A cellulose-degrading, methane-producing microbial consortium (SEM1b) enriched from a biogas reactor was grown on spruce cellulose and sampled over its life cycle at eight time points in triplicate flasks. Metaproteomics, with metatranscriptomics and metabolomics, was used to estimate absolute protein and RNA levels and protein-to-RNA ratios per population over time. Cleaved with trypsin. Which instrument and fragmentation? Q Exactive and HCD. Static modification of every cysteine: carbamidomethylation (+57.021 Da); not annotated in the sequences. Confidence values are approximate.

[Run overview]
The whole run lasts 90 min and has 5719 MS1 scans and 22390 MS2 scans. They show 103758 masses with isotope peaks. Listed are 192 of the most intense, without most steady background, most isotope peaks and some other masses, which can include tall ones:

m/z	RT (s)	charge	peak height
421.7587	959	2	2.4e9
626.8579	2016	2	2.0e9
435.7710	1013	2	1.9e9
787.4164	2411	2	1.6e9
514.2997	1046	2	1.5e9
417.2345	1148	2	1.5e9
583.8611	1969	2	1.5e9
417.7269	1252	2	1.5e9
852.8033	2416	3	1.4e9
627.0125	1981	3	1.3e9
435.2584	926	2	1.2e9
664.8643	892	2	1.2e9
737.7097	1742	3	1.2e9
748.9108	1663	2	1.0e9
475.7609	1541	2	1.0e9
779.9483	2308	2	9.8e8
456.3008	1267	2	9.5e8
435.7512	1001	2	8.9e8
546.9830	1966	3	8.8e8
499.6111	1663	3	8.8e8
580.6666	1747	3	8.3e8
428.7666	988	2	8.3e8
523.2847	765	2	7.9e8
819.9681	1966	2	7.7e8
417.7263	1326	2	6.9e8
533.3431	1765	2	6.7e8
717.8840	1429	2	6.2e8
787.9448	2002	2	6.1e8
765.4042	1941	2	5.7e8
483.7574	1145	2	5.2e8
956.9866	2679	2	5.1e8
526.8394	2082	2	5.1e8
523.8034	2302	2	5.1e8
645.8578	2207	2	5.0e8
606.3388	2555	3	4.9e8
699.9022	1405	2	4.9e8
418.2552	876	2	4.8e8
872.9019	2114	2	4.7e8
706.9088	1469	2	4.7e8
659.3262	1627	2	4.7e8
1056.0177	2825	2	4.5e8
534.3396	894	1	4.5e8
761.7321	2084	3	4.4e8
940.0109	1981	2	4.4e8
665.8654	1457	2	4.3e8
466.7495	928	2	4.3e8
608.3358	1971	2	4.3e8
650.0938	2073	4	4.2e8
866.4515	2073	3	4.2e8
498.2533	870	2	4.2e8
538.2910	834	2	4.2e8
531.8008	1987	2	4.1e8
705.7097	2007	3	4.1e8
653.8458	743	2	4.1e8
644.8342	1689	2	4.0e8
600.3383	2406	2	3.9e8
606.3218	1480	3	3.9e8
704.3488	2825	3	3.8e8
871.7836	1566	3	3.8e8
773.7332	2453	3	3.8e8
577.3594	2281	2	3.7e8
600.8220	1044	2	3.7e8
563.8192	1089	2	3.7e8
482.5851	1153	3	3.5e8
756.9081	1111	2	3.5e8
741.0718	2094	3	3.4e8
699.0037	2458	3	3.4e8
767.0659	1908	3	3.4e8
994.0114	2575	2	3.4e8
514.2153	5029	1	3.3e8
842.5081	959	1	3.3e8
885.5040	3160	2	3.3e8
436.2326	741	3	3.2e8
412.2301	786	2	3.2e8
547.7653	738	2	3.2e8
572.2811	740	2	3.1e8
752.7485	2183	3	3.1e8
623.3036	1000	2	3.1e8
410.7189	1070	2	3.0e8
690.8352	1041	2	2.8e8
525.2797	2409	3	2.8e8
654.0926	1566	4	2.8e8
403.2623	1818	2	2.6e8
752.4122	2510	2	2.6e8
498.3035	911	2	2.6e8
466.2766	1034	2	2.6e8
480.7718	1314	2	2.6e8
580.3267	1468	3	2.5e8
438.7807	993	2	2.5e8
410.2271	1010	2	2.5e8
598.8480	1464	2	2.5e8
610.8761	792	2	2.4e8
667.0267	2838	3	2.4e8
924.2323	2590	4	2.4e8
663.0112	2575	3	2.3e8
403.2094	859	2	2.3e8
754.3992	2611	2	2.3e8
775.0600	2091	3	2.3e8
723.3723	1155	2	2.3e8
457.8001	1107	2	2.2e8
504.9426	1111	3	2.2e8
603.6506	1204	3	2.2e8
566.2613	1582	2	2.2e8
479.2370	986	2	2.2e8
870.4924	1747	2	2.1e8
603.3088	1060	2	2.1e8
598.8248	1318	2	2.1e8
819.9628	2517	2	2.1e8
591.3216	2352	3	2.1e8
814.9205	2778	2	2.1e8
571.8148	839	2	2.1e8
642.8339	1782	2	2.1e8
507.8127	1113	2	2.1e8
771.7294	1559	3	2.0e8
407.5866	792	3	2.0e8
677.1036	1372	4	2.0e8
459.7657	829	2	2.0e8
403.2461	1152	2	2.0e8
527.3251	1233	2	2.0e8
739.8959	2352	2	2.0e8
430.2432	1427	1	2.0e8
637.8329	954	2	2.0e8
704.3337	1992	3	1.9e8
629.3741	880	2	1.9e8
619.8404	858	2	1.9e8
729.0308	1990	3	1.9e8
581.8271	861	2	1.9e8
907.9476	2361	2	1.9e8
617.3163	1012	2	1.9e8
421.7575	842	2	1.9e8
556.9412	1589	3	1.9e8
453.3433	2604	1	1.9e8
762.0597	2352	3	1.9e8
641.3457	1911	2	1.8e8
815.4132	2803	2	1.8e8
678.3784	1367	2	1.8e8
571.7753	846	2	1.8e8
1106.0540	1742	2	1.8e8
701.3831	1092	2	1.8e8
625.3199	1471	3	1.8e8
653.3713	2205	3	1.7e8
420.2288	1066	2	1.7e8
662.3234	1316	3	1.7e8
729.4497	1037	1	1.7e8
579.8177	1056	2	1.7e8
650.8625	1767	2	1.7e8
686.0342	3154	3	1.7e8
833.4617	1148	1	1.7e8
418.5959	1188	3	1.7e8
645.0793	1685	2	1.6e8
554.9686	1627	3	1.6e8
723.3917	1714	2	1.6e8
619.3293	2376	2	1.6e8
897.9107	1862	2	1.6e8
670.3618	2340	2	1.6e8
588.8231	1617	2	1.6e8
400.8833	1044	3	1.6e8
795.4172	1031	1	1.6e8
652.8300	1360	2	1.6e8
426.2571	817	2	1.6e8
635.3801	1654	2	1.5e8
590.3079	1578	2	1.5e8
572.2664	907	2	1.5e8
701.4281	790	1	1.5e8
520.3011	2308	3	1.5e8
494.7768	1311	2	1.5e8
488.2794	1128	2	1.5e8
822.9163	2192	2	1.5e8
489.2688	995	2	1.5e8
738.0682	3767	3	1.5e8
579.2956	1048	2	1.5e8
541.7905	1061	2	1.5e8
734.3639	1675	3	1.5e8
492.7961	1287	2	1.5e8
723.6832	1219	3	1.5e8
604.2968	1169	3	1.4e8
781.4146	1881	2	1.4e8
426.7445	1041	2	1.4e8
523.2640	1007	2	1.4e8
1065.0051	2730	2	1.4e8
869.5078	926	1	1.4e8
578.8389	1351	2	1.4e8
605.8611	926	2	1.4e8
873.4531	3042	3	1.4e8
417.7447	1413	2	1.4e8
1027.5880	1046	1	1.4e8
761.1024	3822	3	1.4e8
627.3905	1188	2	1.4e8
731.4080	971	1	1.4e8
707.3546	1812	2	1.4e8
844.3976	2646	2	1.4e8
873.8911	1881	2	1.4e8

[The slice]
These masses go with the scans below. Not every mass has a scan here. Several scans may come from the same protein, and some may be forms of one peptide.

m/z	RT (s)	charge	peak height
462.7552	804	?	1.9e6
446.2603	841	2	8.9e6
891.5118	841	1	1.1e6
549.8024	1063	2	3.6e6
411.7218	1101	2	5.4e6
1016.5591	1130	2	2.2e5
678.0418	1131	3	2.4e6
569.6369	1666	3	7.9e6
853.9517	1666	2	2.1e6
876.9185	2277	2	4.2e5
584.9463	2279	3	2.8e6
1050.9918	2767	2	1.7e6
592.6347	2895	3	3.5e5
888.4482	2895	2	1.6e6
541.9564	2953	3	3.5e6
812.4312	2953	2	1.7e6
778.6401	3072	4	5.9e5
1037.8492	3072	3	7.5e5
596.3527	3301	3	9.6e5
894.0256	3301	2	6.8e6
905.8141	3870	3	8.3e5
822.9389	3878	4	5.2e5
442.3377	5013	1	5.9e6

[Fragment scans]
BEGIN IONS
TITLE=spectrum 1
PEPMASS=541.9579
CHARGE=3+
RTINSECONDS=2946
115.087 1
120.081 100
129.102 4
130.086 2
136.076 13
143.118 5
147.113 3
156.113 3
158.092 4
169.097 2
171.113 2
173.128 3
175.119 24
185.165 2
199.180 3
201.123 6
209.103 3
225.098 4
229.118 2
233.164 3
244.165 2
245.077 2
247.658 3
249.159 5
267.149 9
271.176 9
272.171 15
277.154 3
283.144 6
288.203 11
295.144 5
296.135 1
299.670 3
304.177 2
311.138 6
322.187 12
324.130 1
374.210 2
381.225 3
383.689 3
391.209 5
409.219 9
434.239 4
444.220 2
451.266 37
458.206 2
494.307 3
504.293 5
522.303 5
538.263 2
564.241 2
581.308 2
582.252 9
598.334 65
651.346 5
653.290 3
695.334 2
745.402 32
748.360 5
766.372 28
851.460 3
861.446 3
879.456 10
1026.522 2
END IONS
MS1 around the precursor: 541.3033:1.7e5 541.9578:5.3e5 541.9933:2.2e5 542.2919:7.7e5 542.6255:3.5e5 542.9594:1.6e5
Peaks accounted for:
175.12  y1
288.20  y2
451.27  y3
598.33  y4
299.67  y4++
745.40  y5
322.19  b3
409.22  b4
522.30  b5
651.35  b6
766.37  b7
383.69  b7++
879.46  b8
1026.52  b9
158.09  y1-NH3
271.18  y2-NH3
434.24  y3-NH3
581.31  y4-NH3
304.18  b3-H2O
391.21  b4-H2O
504.29  b5-H2O
748.36  b7-H2O
861.45  b8-H2O
381.23  a4
494.31  a5
851.46  a8
173.13  int(SI-CO)
201.12  int(SI)
209.10  int(AH)
225.10  int(HS)
229.12  int(DL)
245.08  int(ED)
249.16  int(YL-CO)
267.15  int(FF-CO)
277.15  int(YL)
283.14  int(FY-CO)
295.14  int(FF)
296.14  int(AHS)
311.14  int(FY)
458.21  int(FFY)
120.08  immonium F
136.08  immonium Y
Assignment: LAHSIEDLFFYLR - 0.99
Protein: Chemotaxis protein CheA (Cthe_0810, A3DDL6, Acetivibrio thermocellus)

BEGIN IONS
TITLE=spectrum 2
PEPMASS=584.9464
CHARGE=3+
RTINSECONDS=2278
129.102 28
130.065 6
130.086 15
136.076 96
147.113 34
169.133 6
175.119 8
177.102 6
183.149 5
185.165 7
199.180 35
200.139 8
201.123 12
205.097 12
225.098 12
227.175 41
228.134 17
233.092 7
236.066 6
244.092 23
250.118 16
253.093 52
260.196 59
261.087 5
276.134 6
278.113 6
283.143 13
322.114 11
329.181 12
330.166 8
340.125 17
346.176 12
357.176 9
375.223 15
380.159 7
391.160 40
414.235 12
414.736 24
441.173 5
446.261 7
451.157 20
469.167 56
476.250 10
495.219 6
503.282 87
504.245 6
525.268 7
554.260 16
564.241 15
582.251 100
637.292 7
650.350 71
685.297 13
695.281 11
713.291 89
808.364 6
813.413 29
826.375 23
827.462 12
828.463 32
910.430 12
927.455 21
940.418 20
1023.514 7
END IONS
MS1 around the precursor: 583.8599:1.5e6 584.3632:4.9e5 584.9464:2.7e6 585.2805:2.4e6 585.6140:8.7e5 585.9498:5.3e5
Peaks accounted for:
147.11  y1
260.20  y2
375.22  y3
446.26  y4
503.28  y5
650.35  y6
813.41  y7
927.46  y8
253.09  b2
340.13  b3
469.17  b4
582.25  b5
713.29  b6
826.38  b7
940.42  b8
129.10  y1-H2O
130.09  y1-NH3
910.43  y8-NH3
1023.51  y9-NH3
322.11  b3-H2O
451.16  b4-H2O
564.24  b5-H2O
695.28  b6-H2O
808.36  b7-H2O
225.10  a2
441.17  a4
554.26  a5
685.30  a6
177.10  int(FG-CO)
200.14  int(LN-CO)
205.10  int(FG)
228.13  int(LN)
244.09  int(GAD)
250.12  int(NY-CO)
276.13  int(FGA)
278.11  int(NY)
330.17  int(SEL)
357.18  int(GADI)
391.16  int(FGAD)
136.08  immonium Y
Assignment: DHSELMLNYFGADIK - 0.99
Protein: 3-phosphoshikimate 1-carboxyvinyltransferase (aroA, A3DGD9, Acetivibrio thermocellus)

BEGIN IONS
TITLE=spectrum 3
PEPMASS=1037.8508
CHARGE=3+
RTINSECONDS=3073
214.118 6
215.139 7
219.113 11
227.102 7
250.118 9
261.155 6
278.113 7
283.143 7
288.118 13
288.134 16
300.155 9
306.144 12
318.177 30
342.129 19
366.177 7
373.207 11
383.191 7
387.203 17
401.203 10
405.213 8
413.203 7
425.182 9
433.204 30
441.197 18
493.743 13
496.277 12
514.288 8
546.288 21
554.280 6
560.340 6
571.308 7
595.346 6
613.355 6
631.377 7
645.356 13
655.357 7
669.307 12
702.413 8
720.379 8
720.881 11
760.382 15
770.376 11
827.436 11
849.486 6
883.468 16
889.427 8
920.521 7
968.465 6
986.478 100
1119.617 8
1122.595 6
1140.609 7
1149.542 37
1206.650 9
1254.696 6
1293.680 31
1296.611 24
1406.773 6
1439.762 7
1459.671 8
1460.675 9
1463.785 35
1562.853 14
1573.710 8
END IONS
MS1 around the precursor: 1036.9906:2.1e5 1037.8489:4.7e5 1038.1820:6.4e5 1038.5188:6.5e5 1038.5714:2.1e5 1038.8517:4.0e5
Peaks accounted for:
261.16  y3
318.18  y4
433.20  y5
546.29  y6
645.36  y7
760.38  y8
889.43  y9
986.48  y10
493.74  y10++
1149.54  y11
1296.61  y12
1459.67  y13
1573.71  y14
219.11  b2
306.14  b3
405.21  b4
655.36  b6
770.38  b7
883.47  b8
1140.61  b10
1439.76  b13
720.38  b13++
968.47  y10-H2O
288.13  b3-H2O
387.20  b4-H2O
1122.60  b10-H2O
214.12  int(VN)
227.10  int(PE)
250.12  int(NY-CO)
278.11  int(NY)
300.16  int(IAD)
342.13  int(PED)
366.18  int(IHD)
425.18  int(NYF)
441.20  int(PEDV)
554.28  int(PEDVI)
669.31  int(PEDVID)
720.88  b13++ M+1
1460.68  y13 M+1
Assignment: AFSVIHDLKEIADVNYFYPEDVIDGGGK - 0.99
Protein: Chemotaxis protein CheA (Cthe_0810, A3DDL6, Acetivibrio thermocellus)
Probable second peptide in the scan: TEGLLVGISSGAAAFAATQIAK, 2+, precursor 1038.58. Ions: b3 288.12, b4 401.20, b5 514.29, y5 560.34, b6 613.36, y6 631.38, y7 702.41, y8 849.49, y9 920.52, y12 1119.62, y13 1206.65, y14 1293.68, y16 1463.79, y17 1562.85

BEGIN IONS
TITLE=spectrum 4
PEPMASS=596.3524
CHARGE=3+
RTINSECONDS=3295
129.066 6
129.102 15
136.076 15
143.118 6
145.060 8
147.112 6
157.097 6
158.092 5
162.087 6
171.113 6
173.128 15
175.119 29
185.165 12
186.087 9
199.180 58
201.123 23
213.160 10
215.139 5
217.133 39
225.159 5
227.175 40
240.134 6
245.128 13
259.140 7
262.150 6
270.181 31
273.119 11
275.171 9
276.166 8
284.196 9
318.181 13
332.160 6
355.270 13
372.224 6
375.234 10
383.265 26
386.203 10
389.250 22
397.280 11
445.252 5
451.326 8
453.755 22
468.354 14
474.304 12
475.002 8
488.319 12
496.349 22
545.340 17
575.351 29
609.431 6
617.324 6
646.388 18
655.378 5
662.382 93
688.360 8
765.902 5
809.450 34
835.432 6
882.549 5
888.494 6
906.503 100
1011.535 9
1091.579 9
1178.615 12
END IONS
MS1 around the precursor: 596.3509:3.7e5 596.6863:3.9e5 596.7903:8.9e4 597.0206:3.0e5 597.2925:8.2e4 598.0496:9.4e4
Peaks accounted for:
175.12  y1
276.17  y2
389.25  y3
488.32  y4
575.35  y5
662.38  y6
809.45  y7
906.50  y8
453.76  y8++
1091.58  y10
1178.62  y11
227.18  b2
397.28  b4
496.35  b5
609.43  b6
158.09  y1-NH3
259.14  y2-NH3
372.22  y3-NH3
888.49  y8-H2O
199.18  a2
468.35  a5
129.10  int(GV-CO)
143.12  int(LG-CO)
145.06  int(SG)
157.10  int(GV)
171.11  int(LG)
173.13  int(LS-CO)
185.17  int(VL-CO)
186.09  int(GQ)
201.12  int(LS)
213.16  int(VL)
215.14  int(LT)
217.13  int(PF-CO)
245.13  int(PF)
270.18  int(LGV)
273.12  int(SGQ)
284.20  int(LLG)
332.16  int(PFS)
383.27  int(LLGV)
386.20  int(LSGQ)
Assignment: LLLGVLSGQPFSSVLTR - 0.99
Protein: 3-phosphoshikimate 1-carboxyvinyltransferase (aroA, A3DGD9, Acetivibrio thermocellus)

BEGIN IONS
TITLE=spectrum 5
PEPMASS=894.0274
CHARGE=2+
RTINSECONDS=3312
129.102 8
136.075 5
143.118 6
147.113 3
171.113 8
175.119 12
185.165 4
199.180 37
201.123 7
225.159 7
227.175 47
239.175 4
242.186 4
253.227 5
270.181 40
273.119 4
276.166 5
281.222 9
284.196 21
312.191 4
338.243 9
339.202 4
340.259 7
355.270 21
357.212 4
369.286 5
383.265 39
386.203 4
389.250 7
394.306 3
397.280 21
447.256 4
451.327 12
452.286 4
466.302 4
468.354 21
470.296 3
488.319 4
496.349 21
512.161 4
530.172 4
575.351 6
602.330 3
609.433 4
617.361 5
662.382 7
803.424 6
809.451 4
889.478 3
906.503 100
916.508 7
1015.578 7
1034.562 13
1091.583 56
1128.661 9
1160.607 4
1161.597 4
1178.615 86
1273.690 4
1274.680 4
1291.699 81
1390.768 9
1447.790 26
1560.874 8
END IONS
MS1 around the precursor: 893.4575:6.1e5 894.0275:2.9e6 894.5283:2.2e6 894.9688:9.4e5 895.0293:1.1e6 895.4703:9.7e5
The same neutral mass as scan 4, in a different charge state and at about the same time. Recurring here: that scan's y3, y4, y5, y6, y7, y8, y10 and y11.
Peaks accounted for:
175.12  y1
276.17  y2
389.25  y3
488.32  y4
575.35  y5
662.38  y6
809.45  y7
906.50  y8
1034.56  y9
1091.58  y10
1178.62  y11
1291.70  y12
1390.77  y13
1447.79  y14
1560.87  y15
227.18  b2
340.26  b3
397.28  b4
496.35  b5
609.43  b6
889.48  y8-NH3
1160.61  y11-H2O
1161.60  y11-NH3
1273.69  y12-H2O
1274.68  y12-NH3
199.18  a2
369.29  a4
468.35  a5
143.12  int(LG-CO)
171.11  int(LG)
201.12  int(LS)
270.18  int(LGV)
273.12  int(SGQ)
284.20  int(LLG)
357.21  int(GVLS)
383.27  int(LLGV)
386.20  int(LSGQ)
Assignment: LLLGVLSGQPFSSVLTR - 0.99
Protein: 3-phosphoshikimate 1-carboxyvinyltransferase (aroA, A3DGD9, Acetivibrio thermocellus)

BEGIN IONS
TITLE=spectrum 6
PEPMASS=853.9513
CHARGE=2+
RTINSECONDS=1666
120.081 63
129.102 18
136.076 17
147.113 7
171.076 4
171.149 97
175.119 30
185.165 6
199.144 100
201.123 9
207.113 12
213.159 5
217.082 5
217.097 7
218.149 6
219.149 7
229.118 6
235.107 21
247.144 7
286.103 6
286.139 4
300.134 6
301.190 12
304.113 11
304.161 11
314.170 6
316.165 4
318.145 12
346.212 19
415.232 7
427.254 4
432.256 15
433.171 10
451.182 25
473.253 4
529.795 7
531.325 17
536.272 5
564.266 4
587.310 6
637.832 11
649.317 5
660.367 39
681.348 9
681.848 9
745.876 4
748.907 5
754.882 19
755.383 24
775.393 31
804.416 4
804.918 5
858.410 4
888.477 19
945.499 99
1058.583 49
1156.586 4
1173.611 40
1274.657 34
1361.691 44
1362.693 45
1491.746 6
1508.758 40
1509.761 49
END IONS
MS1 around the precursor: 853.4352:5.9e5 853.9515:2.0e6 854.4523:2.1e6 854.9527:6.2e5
Peaks accounted for:
175.12  y1
304.16  y2
432.26  y3
531.33  y4
660.37  y5
775.39  y6
888.48  y7
945.50  y8
473.25  y8++
1058.58  y9
529.80  y9++
1173.61  y10
587.31  y10++
1274.66  y11
637.83  y11++
1361.69  y12
681.35  y12++
1508.76  y13
754.88  y13++
804.42  y14++
199.14  b2
346.21  b3
649.32  b6
1156.59  y10-NH3
745.88  y13-H2O++
415.23  b4-H2O
171.15  a2
201.12  int(DL-CO)
207.11  int(FS-CO)
217.08  int(TD)
217.10  int(FS-H2O)
219.15  int(VF-CO)
229.12  int(DL)
235.11  int(FS)
247.14  int(VF)
286.10  int(STD-H2O)
286.14  int(DLG)
304.11  int(STD)
451.18  int(FSTD)
120.08  immonium F
681.85  y12++ M+1
755.38  y13++ M+1
804.92  y14++ M+1
1362.69  y12 M+1
1509.76  y13 M+1
Assignment: VVFSTDLGLDEVKER - 0.99
Protein: Chemotaxis protein CheA (Cthe_0810, A3DDL6, Acetivibrio thermocellus)

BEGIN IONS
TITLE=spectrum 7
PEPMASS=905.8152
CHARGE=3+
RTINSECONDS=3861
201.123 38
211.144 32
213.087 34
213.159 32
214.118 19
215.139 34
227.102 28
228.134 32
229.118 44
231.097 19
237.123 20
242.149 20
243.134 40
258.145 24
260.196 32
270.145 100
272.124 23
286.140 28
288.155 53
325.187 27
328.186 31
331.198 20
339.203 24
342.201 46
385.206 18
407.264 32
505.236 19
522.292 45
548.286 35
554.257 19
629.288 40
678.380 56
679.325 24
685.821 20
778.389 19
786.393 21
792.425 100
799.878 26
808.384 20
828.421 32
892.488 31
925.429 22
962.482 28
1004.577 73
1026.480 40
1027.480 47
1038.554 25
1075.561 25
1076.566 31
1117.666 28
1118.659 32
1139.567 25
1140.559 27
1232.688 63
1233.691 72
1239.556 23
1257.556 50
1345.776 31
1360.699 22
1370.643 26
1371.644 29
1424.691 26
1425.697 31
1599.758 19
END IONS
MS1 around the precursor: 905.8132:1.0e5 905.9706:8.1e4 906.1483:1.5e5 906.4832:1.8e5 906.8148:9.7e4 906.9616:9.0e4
Peaks accounted for:
260.20  y2
407.26  y3
522.29  y4
678.38  y6
792.43  y7
1004.58  y9
1117.67  y10
1232.69  y11
1345.78  y12
1027.48  b9
1257.56  b11
629.29  b11++
1370.64  b12
685.82  b12++
799.88  b14++
808.38  b7-H2O
505.24  b9-H2O++
1239.56  b11-H2O
231.10  a2
272.12  int(GVD)
328.19  int(DIV)
342.20  int(IID)
554.26  int(PENVN)
1233.69  y11 M+1
1371.64  b12 M+1
Assignment: EEKPENVNSTEIIDIVLNGVDFIK - 0.90
Protein: Chemotaxis protein CheA (Cthe_0810, A3DDL6, Acetivibrio thermocellus)

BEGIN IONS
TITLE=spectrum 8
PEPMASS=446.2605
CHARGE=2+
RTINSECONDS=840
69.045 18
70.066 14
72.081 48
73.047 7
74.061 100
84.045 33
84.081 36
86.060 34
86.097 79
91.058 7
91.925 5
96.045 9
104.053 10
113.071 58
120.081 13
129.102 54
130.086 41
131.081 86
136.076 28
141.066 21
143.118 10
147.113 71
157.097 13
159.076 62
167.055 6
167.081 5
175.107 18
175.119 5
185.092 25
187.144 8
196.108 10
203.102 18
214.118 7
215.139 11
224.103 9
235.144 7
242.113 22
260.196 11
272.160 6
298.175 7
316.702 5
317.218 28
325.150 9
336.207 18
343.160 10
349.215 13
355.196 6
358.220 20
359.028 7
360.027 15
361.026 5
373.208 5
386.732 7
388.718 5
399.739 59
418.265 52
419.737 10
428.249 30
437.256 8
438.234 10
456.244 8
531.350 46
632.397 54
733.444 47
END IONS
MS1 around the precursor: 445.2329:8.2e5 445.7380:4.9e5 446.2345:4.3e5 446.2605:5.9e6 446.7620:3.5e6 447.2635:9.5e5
Peaks accounted for:
147.11  y1
260.20  y2
317.22  y3
418.27  y4
531.35  y5
632.40  y6
316.70  y6++
733.44  y7
159.08  b2
129.10  y1-H2O
130.09  y1-NH3
358.22  y7-H2O++
141.07  b2-H2O
242.11  b3-H2O
343.16  b4-H2O
456.24  b5-H2O
131.08  a2
437.26  parent-H2O++
175.11  int(TT-CO)
185.09  int(TT-H2O)
187.14  int(TI-CO)
203.10  int(TT)
215.14  int(TI)
272.16  int(ITG)
373.21  int(TITG)
74.06  immonium T
84.08  immonium K-NH3
86.10  immonium L/I
Assignment: GTTTITGLK - 0.99
Protein: 3-phosphoshikimate 1-carboxyvinyltransferase (aroA, A3DGD9, Acetivibrio thermocellus)

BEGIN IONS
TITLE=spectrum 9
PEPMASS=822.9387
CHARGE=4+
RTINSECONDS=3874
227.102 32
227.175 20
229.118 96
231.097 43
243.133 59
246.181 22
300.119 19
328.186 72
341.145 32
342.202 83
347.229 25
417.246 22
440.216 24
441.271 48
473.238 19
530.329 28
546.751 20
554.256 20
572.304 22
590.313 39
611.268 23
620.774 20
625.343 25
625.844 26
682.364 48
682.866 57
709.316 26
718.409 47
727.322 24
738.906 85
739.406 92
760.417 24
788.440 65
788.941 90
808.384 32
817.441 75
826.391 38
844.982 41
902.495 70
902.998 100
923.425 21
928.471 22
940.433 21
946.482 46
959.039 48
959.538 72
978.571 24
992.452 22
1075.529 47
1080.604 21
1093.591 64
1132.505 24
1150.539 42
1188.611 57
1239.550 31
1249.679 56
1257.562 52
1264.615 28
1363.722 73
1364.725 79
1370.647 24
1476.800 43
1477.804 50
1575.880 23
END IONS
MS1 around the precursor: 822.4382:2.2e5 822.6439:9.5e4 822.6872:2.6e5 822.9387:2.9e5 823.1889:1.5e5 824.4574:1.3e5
Peaks accounted for:
246.18  y2
347.23  y3
590.31  y5
718.41  y6
978.57  y8
1093.59  y9
1249.68  y11
625.34  y11++
1363.72  y12
682.36  y12++
1476.80  y13
738.91  y13++
1575.88  y14
788.44  y14++
844.98  y15++
902.50  y16++
959.04  y17++
727.32  b6
826.39  b7
940.43  b8
1257.56  b11
1370.65  b12
572.30  y5-H2O
709.32  b6-H2O
808.38  b7-H2O
1239.55  b11-H2O
620.77  b11-NH3++
231.10  a2
227.10  int(PE)
227.18  int(II)
229.12  int(ID)
243.13  int(EI)
328.19  int(DIV)
341.15  int(PEN)
342.20  int(IID)
440.22  int(PENV)
441.27  int(IDIV)
473.24  int(KNET)
554.26  int(PENVN)
625.84  y11++ M+1
682.87  y12++ M+1
739.41  y13++ M+1
788.94  y14++ M+1
903.00  y16++ M+1
959.54  y17++ M+1
1364.73  y12 M+1
1477.80  y13 M+1
Assignment: EEKPENVNSTEIIDIVLNGVDFIKNETVK as its M+2 isotope - 0.99
Protein: Chemotaxis protein CheA (Cthe_0810, A3DDL6, Acetivibrio thermocellus)

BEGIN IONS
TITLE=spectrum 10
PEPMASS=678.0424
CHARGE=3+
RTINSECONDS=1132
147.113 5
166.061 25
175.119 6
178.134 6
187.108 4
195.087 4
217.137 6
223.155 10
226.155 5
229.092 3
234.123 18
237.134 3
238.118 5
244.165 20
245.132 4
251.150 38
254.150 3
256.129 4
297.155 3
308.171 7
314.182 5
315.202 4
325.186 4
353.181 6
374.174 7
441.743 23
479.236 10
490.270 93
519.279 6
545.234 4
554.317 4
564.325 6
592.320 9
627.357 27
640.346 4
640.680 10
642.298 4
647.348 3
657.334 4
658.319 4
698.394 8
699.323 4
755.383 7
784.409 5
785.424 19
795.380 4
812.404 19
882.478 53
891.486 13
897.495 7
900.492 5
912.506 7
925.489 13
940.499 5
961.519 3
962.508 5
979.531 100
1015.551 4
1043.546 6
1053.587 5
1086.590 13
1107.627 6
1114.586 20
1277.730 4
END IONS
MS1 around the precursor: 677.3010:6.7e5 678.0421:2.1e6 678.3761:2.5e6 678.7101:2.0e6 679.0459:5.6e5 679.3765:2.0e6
Peaks accounted for:
175.12  y1
627.36  y6
314.18  y6++
698.39  y7
785.42  y8
882.48  y9
441.74  y9++
979.53  y10
490.27  y10++
1107.63  y11
554.32  y11++
1277.73  y13
891.49  y18++
640.35  y19+++
251.15  b2
308.17  b3
479.24  b5
592.32  b6
755.38  b7
812.40  b8
925.49  b9
1053.59  b10
961.52  y10-H2O
962.51  y10-NH3
795.38  b8-NH3
223.16  a2
564.33  a6
784.41  a8
897.50  a9
195.09  int(HG)
226.16  int(KP)
229.09  int(GNG)
238.12  int(PSA-H2O)
256.13  int(PSA)
325.19  int(PLN)
353.18  int(PPSA)
Assignment: IHGNGLYGLKPPSAPLNAGR - 0.99
Protein: 3-phosphoshikimate 1-carboxyvinyltransferase (aroA, A3DGD9, Acetivibrio thermocellus)

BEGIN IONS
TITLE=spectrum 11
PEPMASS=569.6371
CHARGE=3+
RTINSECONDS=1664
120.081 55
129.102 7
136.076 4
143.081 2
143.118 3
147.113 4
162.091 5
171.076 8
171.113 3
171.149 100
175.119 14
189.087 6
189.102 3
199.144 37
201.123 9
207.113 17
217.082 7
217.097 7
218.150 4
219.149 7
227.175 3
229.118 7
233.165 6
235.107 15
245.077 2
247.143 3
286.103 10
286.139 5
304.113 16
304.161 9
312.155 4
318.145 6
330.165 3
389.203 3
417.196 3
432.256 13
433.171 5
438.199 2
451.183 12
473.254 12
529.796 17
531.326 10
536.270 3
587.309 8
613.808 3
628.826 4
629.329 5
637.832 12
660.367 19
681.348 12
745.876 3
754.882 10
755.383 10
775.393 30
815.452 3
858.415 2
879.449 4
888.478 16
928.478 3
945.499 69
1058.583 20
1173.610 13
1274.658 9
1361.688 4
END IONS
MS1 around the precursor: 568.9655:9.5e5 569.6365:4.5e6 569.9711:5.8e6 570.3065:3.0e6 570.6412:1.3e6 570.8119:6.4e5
Same neutral mass as scan 6, at another charge and at about the same time. Shared peaks include that scan's y9++, y10, y10++, y11, y11++, y12, y12++ and y13++.
Peaks accounted for:
175.12  y1
304.16  y2
432.26  y3
531.33  y4
660.37  y5
775.39  y6
888.48  y7
945.50  y8
473.25  y8++
1058.58  y9
529.80  y9++
1173.61  y10
587.31  y10++
1274.66  y11
637.83  y11++
1361.69  y12
681.35  y12++
754.88  y13++
199.14  b2
928.48  y8-NH3
628.83  y11-H2O++
745.88  y13-H2O++
171.15  a2
143.12  int(LG-CO)
171.08  int(ST-H2O)
171.11  int(LG)
189.09  int(ST)
201.12  int(DL-CO)
207.11  int(FS-CO)
217.08  int(TD)
217.10  int(FS-H2O)
219.15  int(VF-CO)
229.12  int(DL)
235.11  int(FS)
245.08  int(DE)
247.14  int(VF)
286.10  int(STD-H2O)
286.14  int(DLG)
304.11  int(STD)
312.16  int(TDL-H2O)
330.17  int(TDL)
417.20  int(STDL)
451.18  int(FSTD)
120.08  immonium F
629.33  y11-H2O++ M+1
755.38  y13++ M+1
Assignment: VVFSTDLGLDEVKER - 0.99
Protein: Chemotaxis protein CheA (Cthe_0810, A3DDL6, Acetivibrio thermocellus)

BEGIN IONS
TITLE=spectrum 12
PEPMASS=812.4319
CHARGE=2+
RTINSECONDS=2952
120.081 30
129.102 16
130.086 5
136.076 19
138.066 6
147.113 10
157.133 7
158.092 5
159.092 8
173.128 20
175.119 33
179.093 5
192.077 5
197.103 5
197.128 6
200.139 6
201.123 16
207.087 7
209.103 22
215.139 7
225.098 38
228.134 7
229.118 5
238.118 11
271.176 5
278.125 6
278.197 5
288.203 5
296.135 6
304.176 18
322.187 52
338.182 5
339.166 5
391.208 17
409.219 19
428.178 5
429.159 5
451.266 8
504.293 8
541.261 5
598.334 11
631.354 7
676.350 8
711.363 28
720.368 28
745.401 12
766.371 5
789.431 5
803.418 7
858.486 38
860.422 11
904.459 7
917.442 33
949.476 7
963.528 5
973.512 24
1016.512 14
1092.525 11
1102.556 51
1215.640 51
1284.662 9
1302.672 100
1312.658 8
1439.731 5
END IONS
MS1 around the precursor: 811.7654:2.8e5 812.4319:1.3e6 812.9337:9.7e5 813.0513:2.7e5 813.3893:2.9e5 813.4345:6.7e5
Same neutral mass as scan 1, at another charge and at about the same time. Shared peaks include that scan's b3, b4, b7, y1, y2, y3, y4 and y5.
Peaks accounted for:
175.12  y1
288.20  y2
451.27  y3
598.33  y4
745.40  y5
858.49  y6
973.51  y7
1102.56  y8
1215.64  y9
1302.67  y10
1439.73  y11
720.37  y11++
322.19  b3
409.22  b4
766.37  b7
158.09  y1-NH3
271.18  y2-NH3
1284.66  y10-H2O
711.36  y11-H2O++
304.18  b3-H2O
391.21  b4-H2O
504.29  b5-H2O
157.13  a2
803.42  parent-H2O++
173.13  int(SI-CO)
197.10  int(HS-CO)
201.12  int(SI)
207.09  int(HS-H2O)
209.10  int(AH)
225.10  int(HS)
229.12  int(DL)
278.13  int(AHS-H2O)
296.14  int(AHS)
338.18  int(HSI)
120.08  immonium F
136.08  immonium Y
Assignment: LAHSIEDLFFYLR - 0.99
Protein: Chemotaxis protein CheA (Cthe_0810, A3DDL6, Acetivibrio thermocellus)

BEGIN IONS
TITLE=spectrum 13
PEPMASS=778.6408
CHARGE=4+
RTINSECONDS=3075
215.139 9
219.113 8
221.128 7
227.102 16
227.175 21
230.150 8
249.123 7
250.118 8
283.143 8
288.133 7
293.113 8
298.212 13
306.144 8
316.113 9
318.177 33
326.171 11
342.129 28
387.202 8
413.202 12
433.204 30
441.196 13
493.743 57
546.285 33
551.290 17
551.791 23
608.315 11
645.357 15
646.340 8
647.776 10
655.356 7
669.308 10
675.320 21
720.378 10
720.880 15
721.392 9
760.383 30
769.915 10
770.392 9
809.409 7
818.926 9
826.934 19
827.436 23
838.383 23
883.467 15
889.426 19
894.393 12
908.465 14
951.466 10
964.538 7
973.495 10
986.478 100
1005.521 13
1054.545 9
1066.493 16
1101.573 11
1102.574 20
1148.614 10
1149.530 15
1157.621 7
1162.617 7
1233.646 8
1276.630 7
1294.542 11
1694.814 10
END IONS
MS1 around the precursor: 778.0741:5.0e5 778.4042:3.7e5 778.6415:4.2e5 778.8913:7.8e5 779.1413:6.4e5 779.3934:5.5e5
The same neutral mass as scan 3, in a different charge state and at about the same time. The peaks in common include scan 3's y4, y5, y6, y7, y8, y9, y10 and y10++.
Peaks accounted for:
318.18  y4
433.20  y5
546.29  y6
645.36  y7
760.38  y8
889.43  y9
986.48  y10
493.74  y10++
219.11  b2
306.14  b3
655.36  b6
883.47  b8
720.38  b13++
769.92  b14++
826.93  b15++
908.47  b16++
288.13  b3-H2O
387.20  b4-H2O
973.50  b17-NH3++
227.10  int(PE)
342.13  int(PED)
441.20  int(PEDV)
669.31  int(PEDVID)
720.88  b13++ M+1
827.44  b15++ M+1
Assignment: AFSVIHDLKEIADVNYFYPEDVIDGGGK - 0.99
Protein: Chemotaxis protein CheA (Cthe_0810, A3DDL6, Acetivibrio thermocellus)
Probable second peptide in the scan: LIALTKPSFSPLDLYEAWNR, 3+, precursor 778.76. Ions: b2 227.18, b3 298.21, y5 675.32, y6 838.38, y7 951.47, y8 1066.49, y10 1276.63, y14 1694.81

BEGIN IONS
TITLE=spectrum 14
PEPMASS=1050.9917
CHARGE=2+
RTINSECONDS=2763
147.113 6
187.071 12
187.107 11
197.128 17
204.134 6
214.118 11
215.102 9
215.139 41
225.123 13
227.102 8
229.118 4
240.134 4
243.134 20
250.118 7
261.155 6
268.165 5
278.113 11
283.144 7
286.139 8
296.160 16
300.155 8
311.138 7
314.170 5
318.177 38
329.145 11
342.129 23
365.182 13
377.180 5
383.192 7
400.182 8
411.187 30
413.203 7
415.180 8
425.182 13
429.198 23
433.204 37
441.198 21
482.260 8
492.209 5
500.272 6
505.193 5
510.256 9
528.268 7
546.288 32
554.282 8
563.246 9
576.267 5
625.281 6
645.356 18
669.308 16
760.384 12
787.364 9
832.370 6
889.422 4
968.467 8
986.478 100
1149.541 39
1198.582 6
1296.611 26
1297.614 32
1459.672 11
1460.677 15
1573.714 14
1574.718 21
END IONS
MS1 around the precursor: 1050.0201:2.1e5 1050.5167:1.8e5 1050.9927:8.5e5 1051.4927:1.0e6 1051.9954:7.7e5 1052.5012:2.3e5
Against scan 3, the neutral mass is about 1010.56 Da lighter. Shared peaks include that scan's y7, y8, y9, y10, y11, y12, y13 and y14. Moved by the same mass: scan 3's b13 to 429.20 (b4 here).
Peaks accounted for:
147.11  y1
204.13  y2
261.16  y3
318.18  y4
433.20  y5
546.29  y6
645.36  y7
760.38  y8
889.42  y9
986.48  y10
1149.54  y11
1296.61  y12
1459.67  y13
1573.71  y14
787.36  y14++
243.13  b2
314.17  b3
429.20  b4
528.27  b5
187.11  y2-NH3
968.47  y10-H2O
225.12  b2-H2O
296.16  b3-H2O
411.19  b4-H2O
510.26  b5-H2O
625.28  b6-NH3
215.14  a2
500.27  a5
187.07  int(AD)
214.12  int(VN)
215.10  int(DV)
227.10  int(PE)
229.12  int(ID)
250.12  int(NY-CO)
278.11  int(NY)
283.14  int(YF-CO)
286.14  int(ADV)
300.16  int(IAD)
311.14  int(YF)
329.15  int(DVN)
342.13  int(PED)
377.18  int(VNY)
400.18  int(ADVN)
425.18  int(NYF)
441.20  int(PEDV)
492.21  int(DVNY)
505.19  int(YPED)
554.28  int(PEDVI)
669.31  int(PEDVID)
1297.61  y12 M+1
1460.68  y13 M+1
1574.72  y14 M+1
Assignment: EIADVNYFYPEDVIDGGGK - 0.99
Protein: Chemotaxis protein CheA (Cthe_0810, A3DDL6, Acetivibrio thermocellus)

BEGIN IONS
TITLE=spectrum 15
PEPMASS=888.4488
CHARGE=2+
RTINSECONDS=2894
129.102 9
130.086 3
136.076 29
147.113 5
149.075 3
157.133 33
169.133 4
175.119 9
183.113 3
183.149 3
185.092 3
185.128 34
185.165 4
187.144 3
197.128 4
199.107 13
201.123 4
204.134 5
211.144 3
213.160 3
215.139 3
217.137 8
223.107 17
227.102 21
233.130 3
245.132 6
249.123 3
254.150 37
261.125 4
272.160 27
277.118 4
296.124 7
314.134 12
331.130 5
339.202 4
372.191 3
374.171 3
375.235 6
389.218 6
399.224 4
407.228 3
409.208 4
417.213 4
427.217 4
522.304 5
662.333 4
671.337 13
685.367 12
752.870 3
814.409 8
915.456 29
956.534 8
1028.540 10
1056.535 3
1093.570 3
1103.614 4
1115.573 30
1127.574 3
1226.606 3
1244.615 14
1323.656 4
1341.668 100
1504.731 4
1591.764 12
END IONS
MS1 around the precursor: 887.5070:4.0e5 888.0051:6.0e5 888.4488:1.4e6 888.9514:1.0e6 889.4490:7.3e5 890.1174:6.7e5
Peaks accounted for:
175.12  y1
375.24  y3
522.30  y4
685.37  y5
814.41  y6
915.46  y7
1028.54  y8
1115.57  y9
1244.62  y10
1341.67  y11
671.34  y11++
1504.73  y12
752.87  y12++
1591.76  y13
185.13  b2
272.16  b3
1226.61  y10-H2O
1323.66  y11-H2O
662.33  y11-H2O++
254.15  b3-H2O
417.21  b4-H2O
157.13  a2
183.11  int(IS-H2O)
187.14  int(IT-CO)
197.13  int(IT-H2O)
199.11  int(PE-CO)
201.12  int(IS)
215.14  int(IT)
227.10  int(PE)
233.13  int(YP-CO)
261.13  int(YP)
296.12  int(PES-H2O)
314.13  int(PES)
427.22  int(PESI)
136.08  immonium Y
Assignment: AISYPESITEYFSLR - 0.99
Protein: 1-deoxy-D-xylulose 5-phosphate reductoisomerase (dxr, B5Y8J4, Coprothermobacter proteolyticus)

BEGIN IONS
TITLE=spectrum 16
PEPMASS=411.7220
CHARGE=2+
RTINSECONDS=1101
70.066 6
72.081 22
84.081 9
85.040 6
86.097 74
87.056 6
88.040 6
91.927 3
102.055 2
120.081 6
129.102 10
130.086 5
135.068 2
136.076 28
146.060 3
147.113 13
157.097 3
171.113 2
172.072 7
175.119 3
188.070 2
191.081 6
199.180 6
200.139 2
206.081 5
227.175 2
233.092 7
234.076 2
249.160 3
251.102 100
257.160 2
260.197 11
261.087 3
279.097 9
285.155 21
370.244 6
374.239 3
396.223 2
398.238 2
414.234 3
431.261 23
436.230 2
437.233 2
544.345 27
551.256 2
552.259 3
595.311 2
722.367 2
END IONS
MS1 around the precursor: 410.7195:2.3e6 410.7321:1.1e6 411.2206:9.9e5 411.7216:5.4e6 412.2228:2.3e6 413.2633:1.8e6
Peaks accounted for:
147.11  y1
260.20  y2
374.24  y3
431.26  y4
544.35  y5
279.10  b2
129.10  y1-H2O
130.09  y1-NH3
414.23  y4-NH3
261.09  b2-H2O
88.04  a1
251.10  a2
171.11  int(LG)
172.07  int(GN)
285.16  int(LGN)
398.24  int(LGNL)
84.08  immonium K-NH3
86.10  immonium L/I
87.06  immonium N
136.08  immonium Y
Assignment: DYLGNLK - 0.90
Protein: Chemotaxis protein CheA (Cthe_0810, A3DDL6, Acetivibrio thermocellus)

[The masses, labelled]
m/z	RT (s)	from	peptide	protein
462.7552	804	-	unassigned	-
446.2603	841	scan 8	GTTTITGLK	aroA
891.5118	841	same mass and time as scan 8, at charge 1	GTTTITGLK	aroA
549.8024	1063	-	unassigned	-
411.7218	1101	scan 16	DYLGNLK	Chemotaxis protein CheA (A3DDL6)
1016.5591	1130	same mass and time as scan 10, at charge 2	IHGNGLYGLKPPSAPLNAGR	aroA
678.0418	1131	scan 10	IHGNGLYGLKPPSAPLNAGR	aroA
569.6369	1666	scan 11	VVFSTDLGLDEVKER	Chemotaxis protein CheA (A3DDL6)
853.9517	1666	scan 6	VVFSTDLGLDEVKER	Chemotaxis protein CheA (A3DDL6)
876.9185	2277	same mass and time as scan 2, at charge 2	DHSELMLNYFGADIK	aroA
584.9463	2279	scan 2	DHSELMLNYFGADIK	aroA
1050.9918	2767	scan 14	EIADVNYFYPEDVIDGGGK	Chemotaxis protein CheA (A3DDL6)
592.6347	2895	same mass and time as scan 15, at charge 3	AISYPESITEYFSLR	dxr
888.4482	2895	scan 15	AISYPESITEYFSLR	dxr
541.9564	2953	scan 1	LAHSIEDLFFYLR	Chemotaxis protein CheA (A3DDL6)
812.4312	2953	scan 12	LAHSIEDLFFYLR	Chemotaxis protein CheA (A3DDL6)
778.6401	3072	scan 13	AFSVIHDLKEIADVNYFYPEDVIDGGGK	Chemotaxis protein CheA (A3DDL6)
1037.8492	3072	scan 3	AFSVIHDLKEIADVNYFYPEDVIDGGGK	Chemotaxis protein CheA (A3DDL6)
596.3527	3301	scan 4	LLLGVLSGQPFSSVLTR	aroA
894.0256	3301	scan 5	LLLGVLSGQPFSSVLTR	aroA
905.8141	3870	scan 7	EEKPENVNSTEIIDIVLNGVDFIK	Chemotaxis protein CheA (A3DDL6)
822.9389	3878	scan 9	EEKPENVNSTEIIDIVLNGVDFIKNETVK as its M+2 isotope	Chemotaxis protein CheA (A3DDL6)
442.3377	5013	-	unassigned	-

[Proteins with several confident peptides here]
- Scans 1, 3, 6, 7, 9, 11, 12, 13, 14 and 16: 7 peptides of Chemotaxis protein CheA (Cthe_0810, A3DDL6, Acetivibrio thermocellus). These scans cover residues 67-108, 128-134, 193-220 and 234-248 of its 715 residues.
- Scans 2, 4, 5, 8 and 10: 4 peptides of 3-phosphoshikimate 1-carboxyvinyltransferase (aroA, A3DGD9, Acetivibrio thermocellus). These scans cover residues 70-89, 96-112, 192-206 and 326-334 of its 423 residues.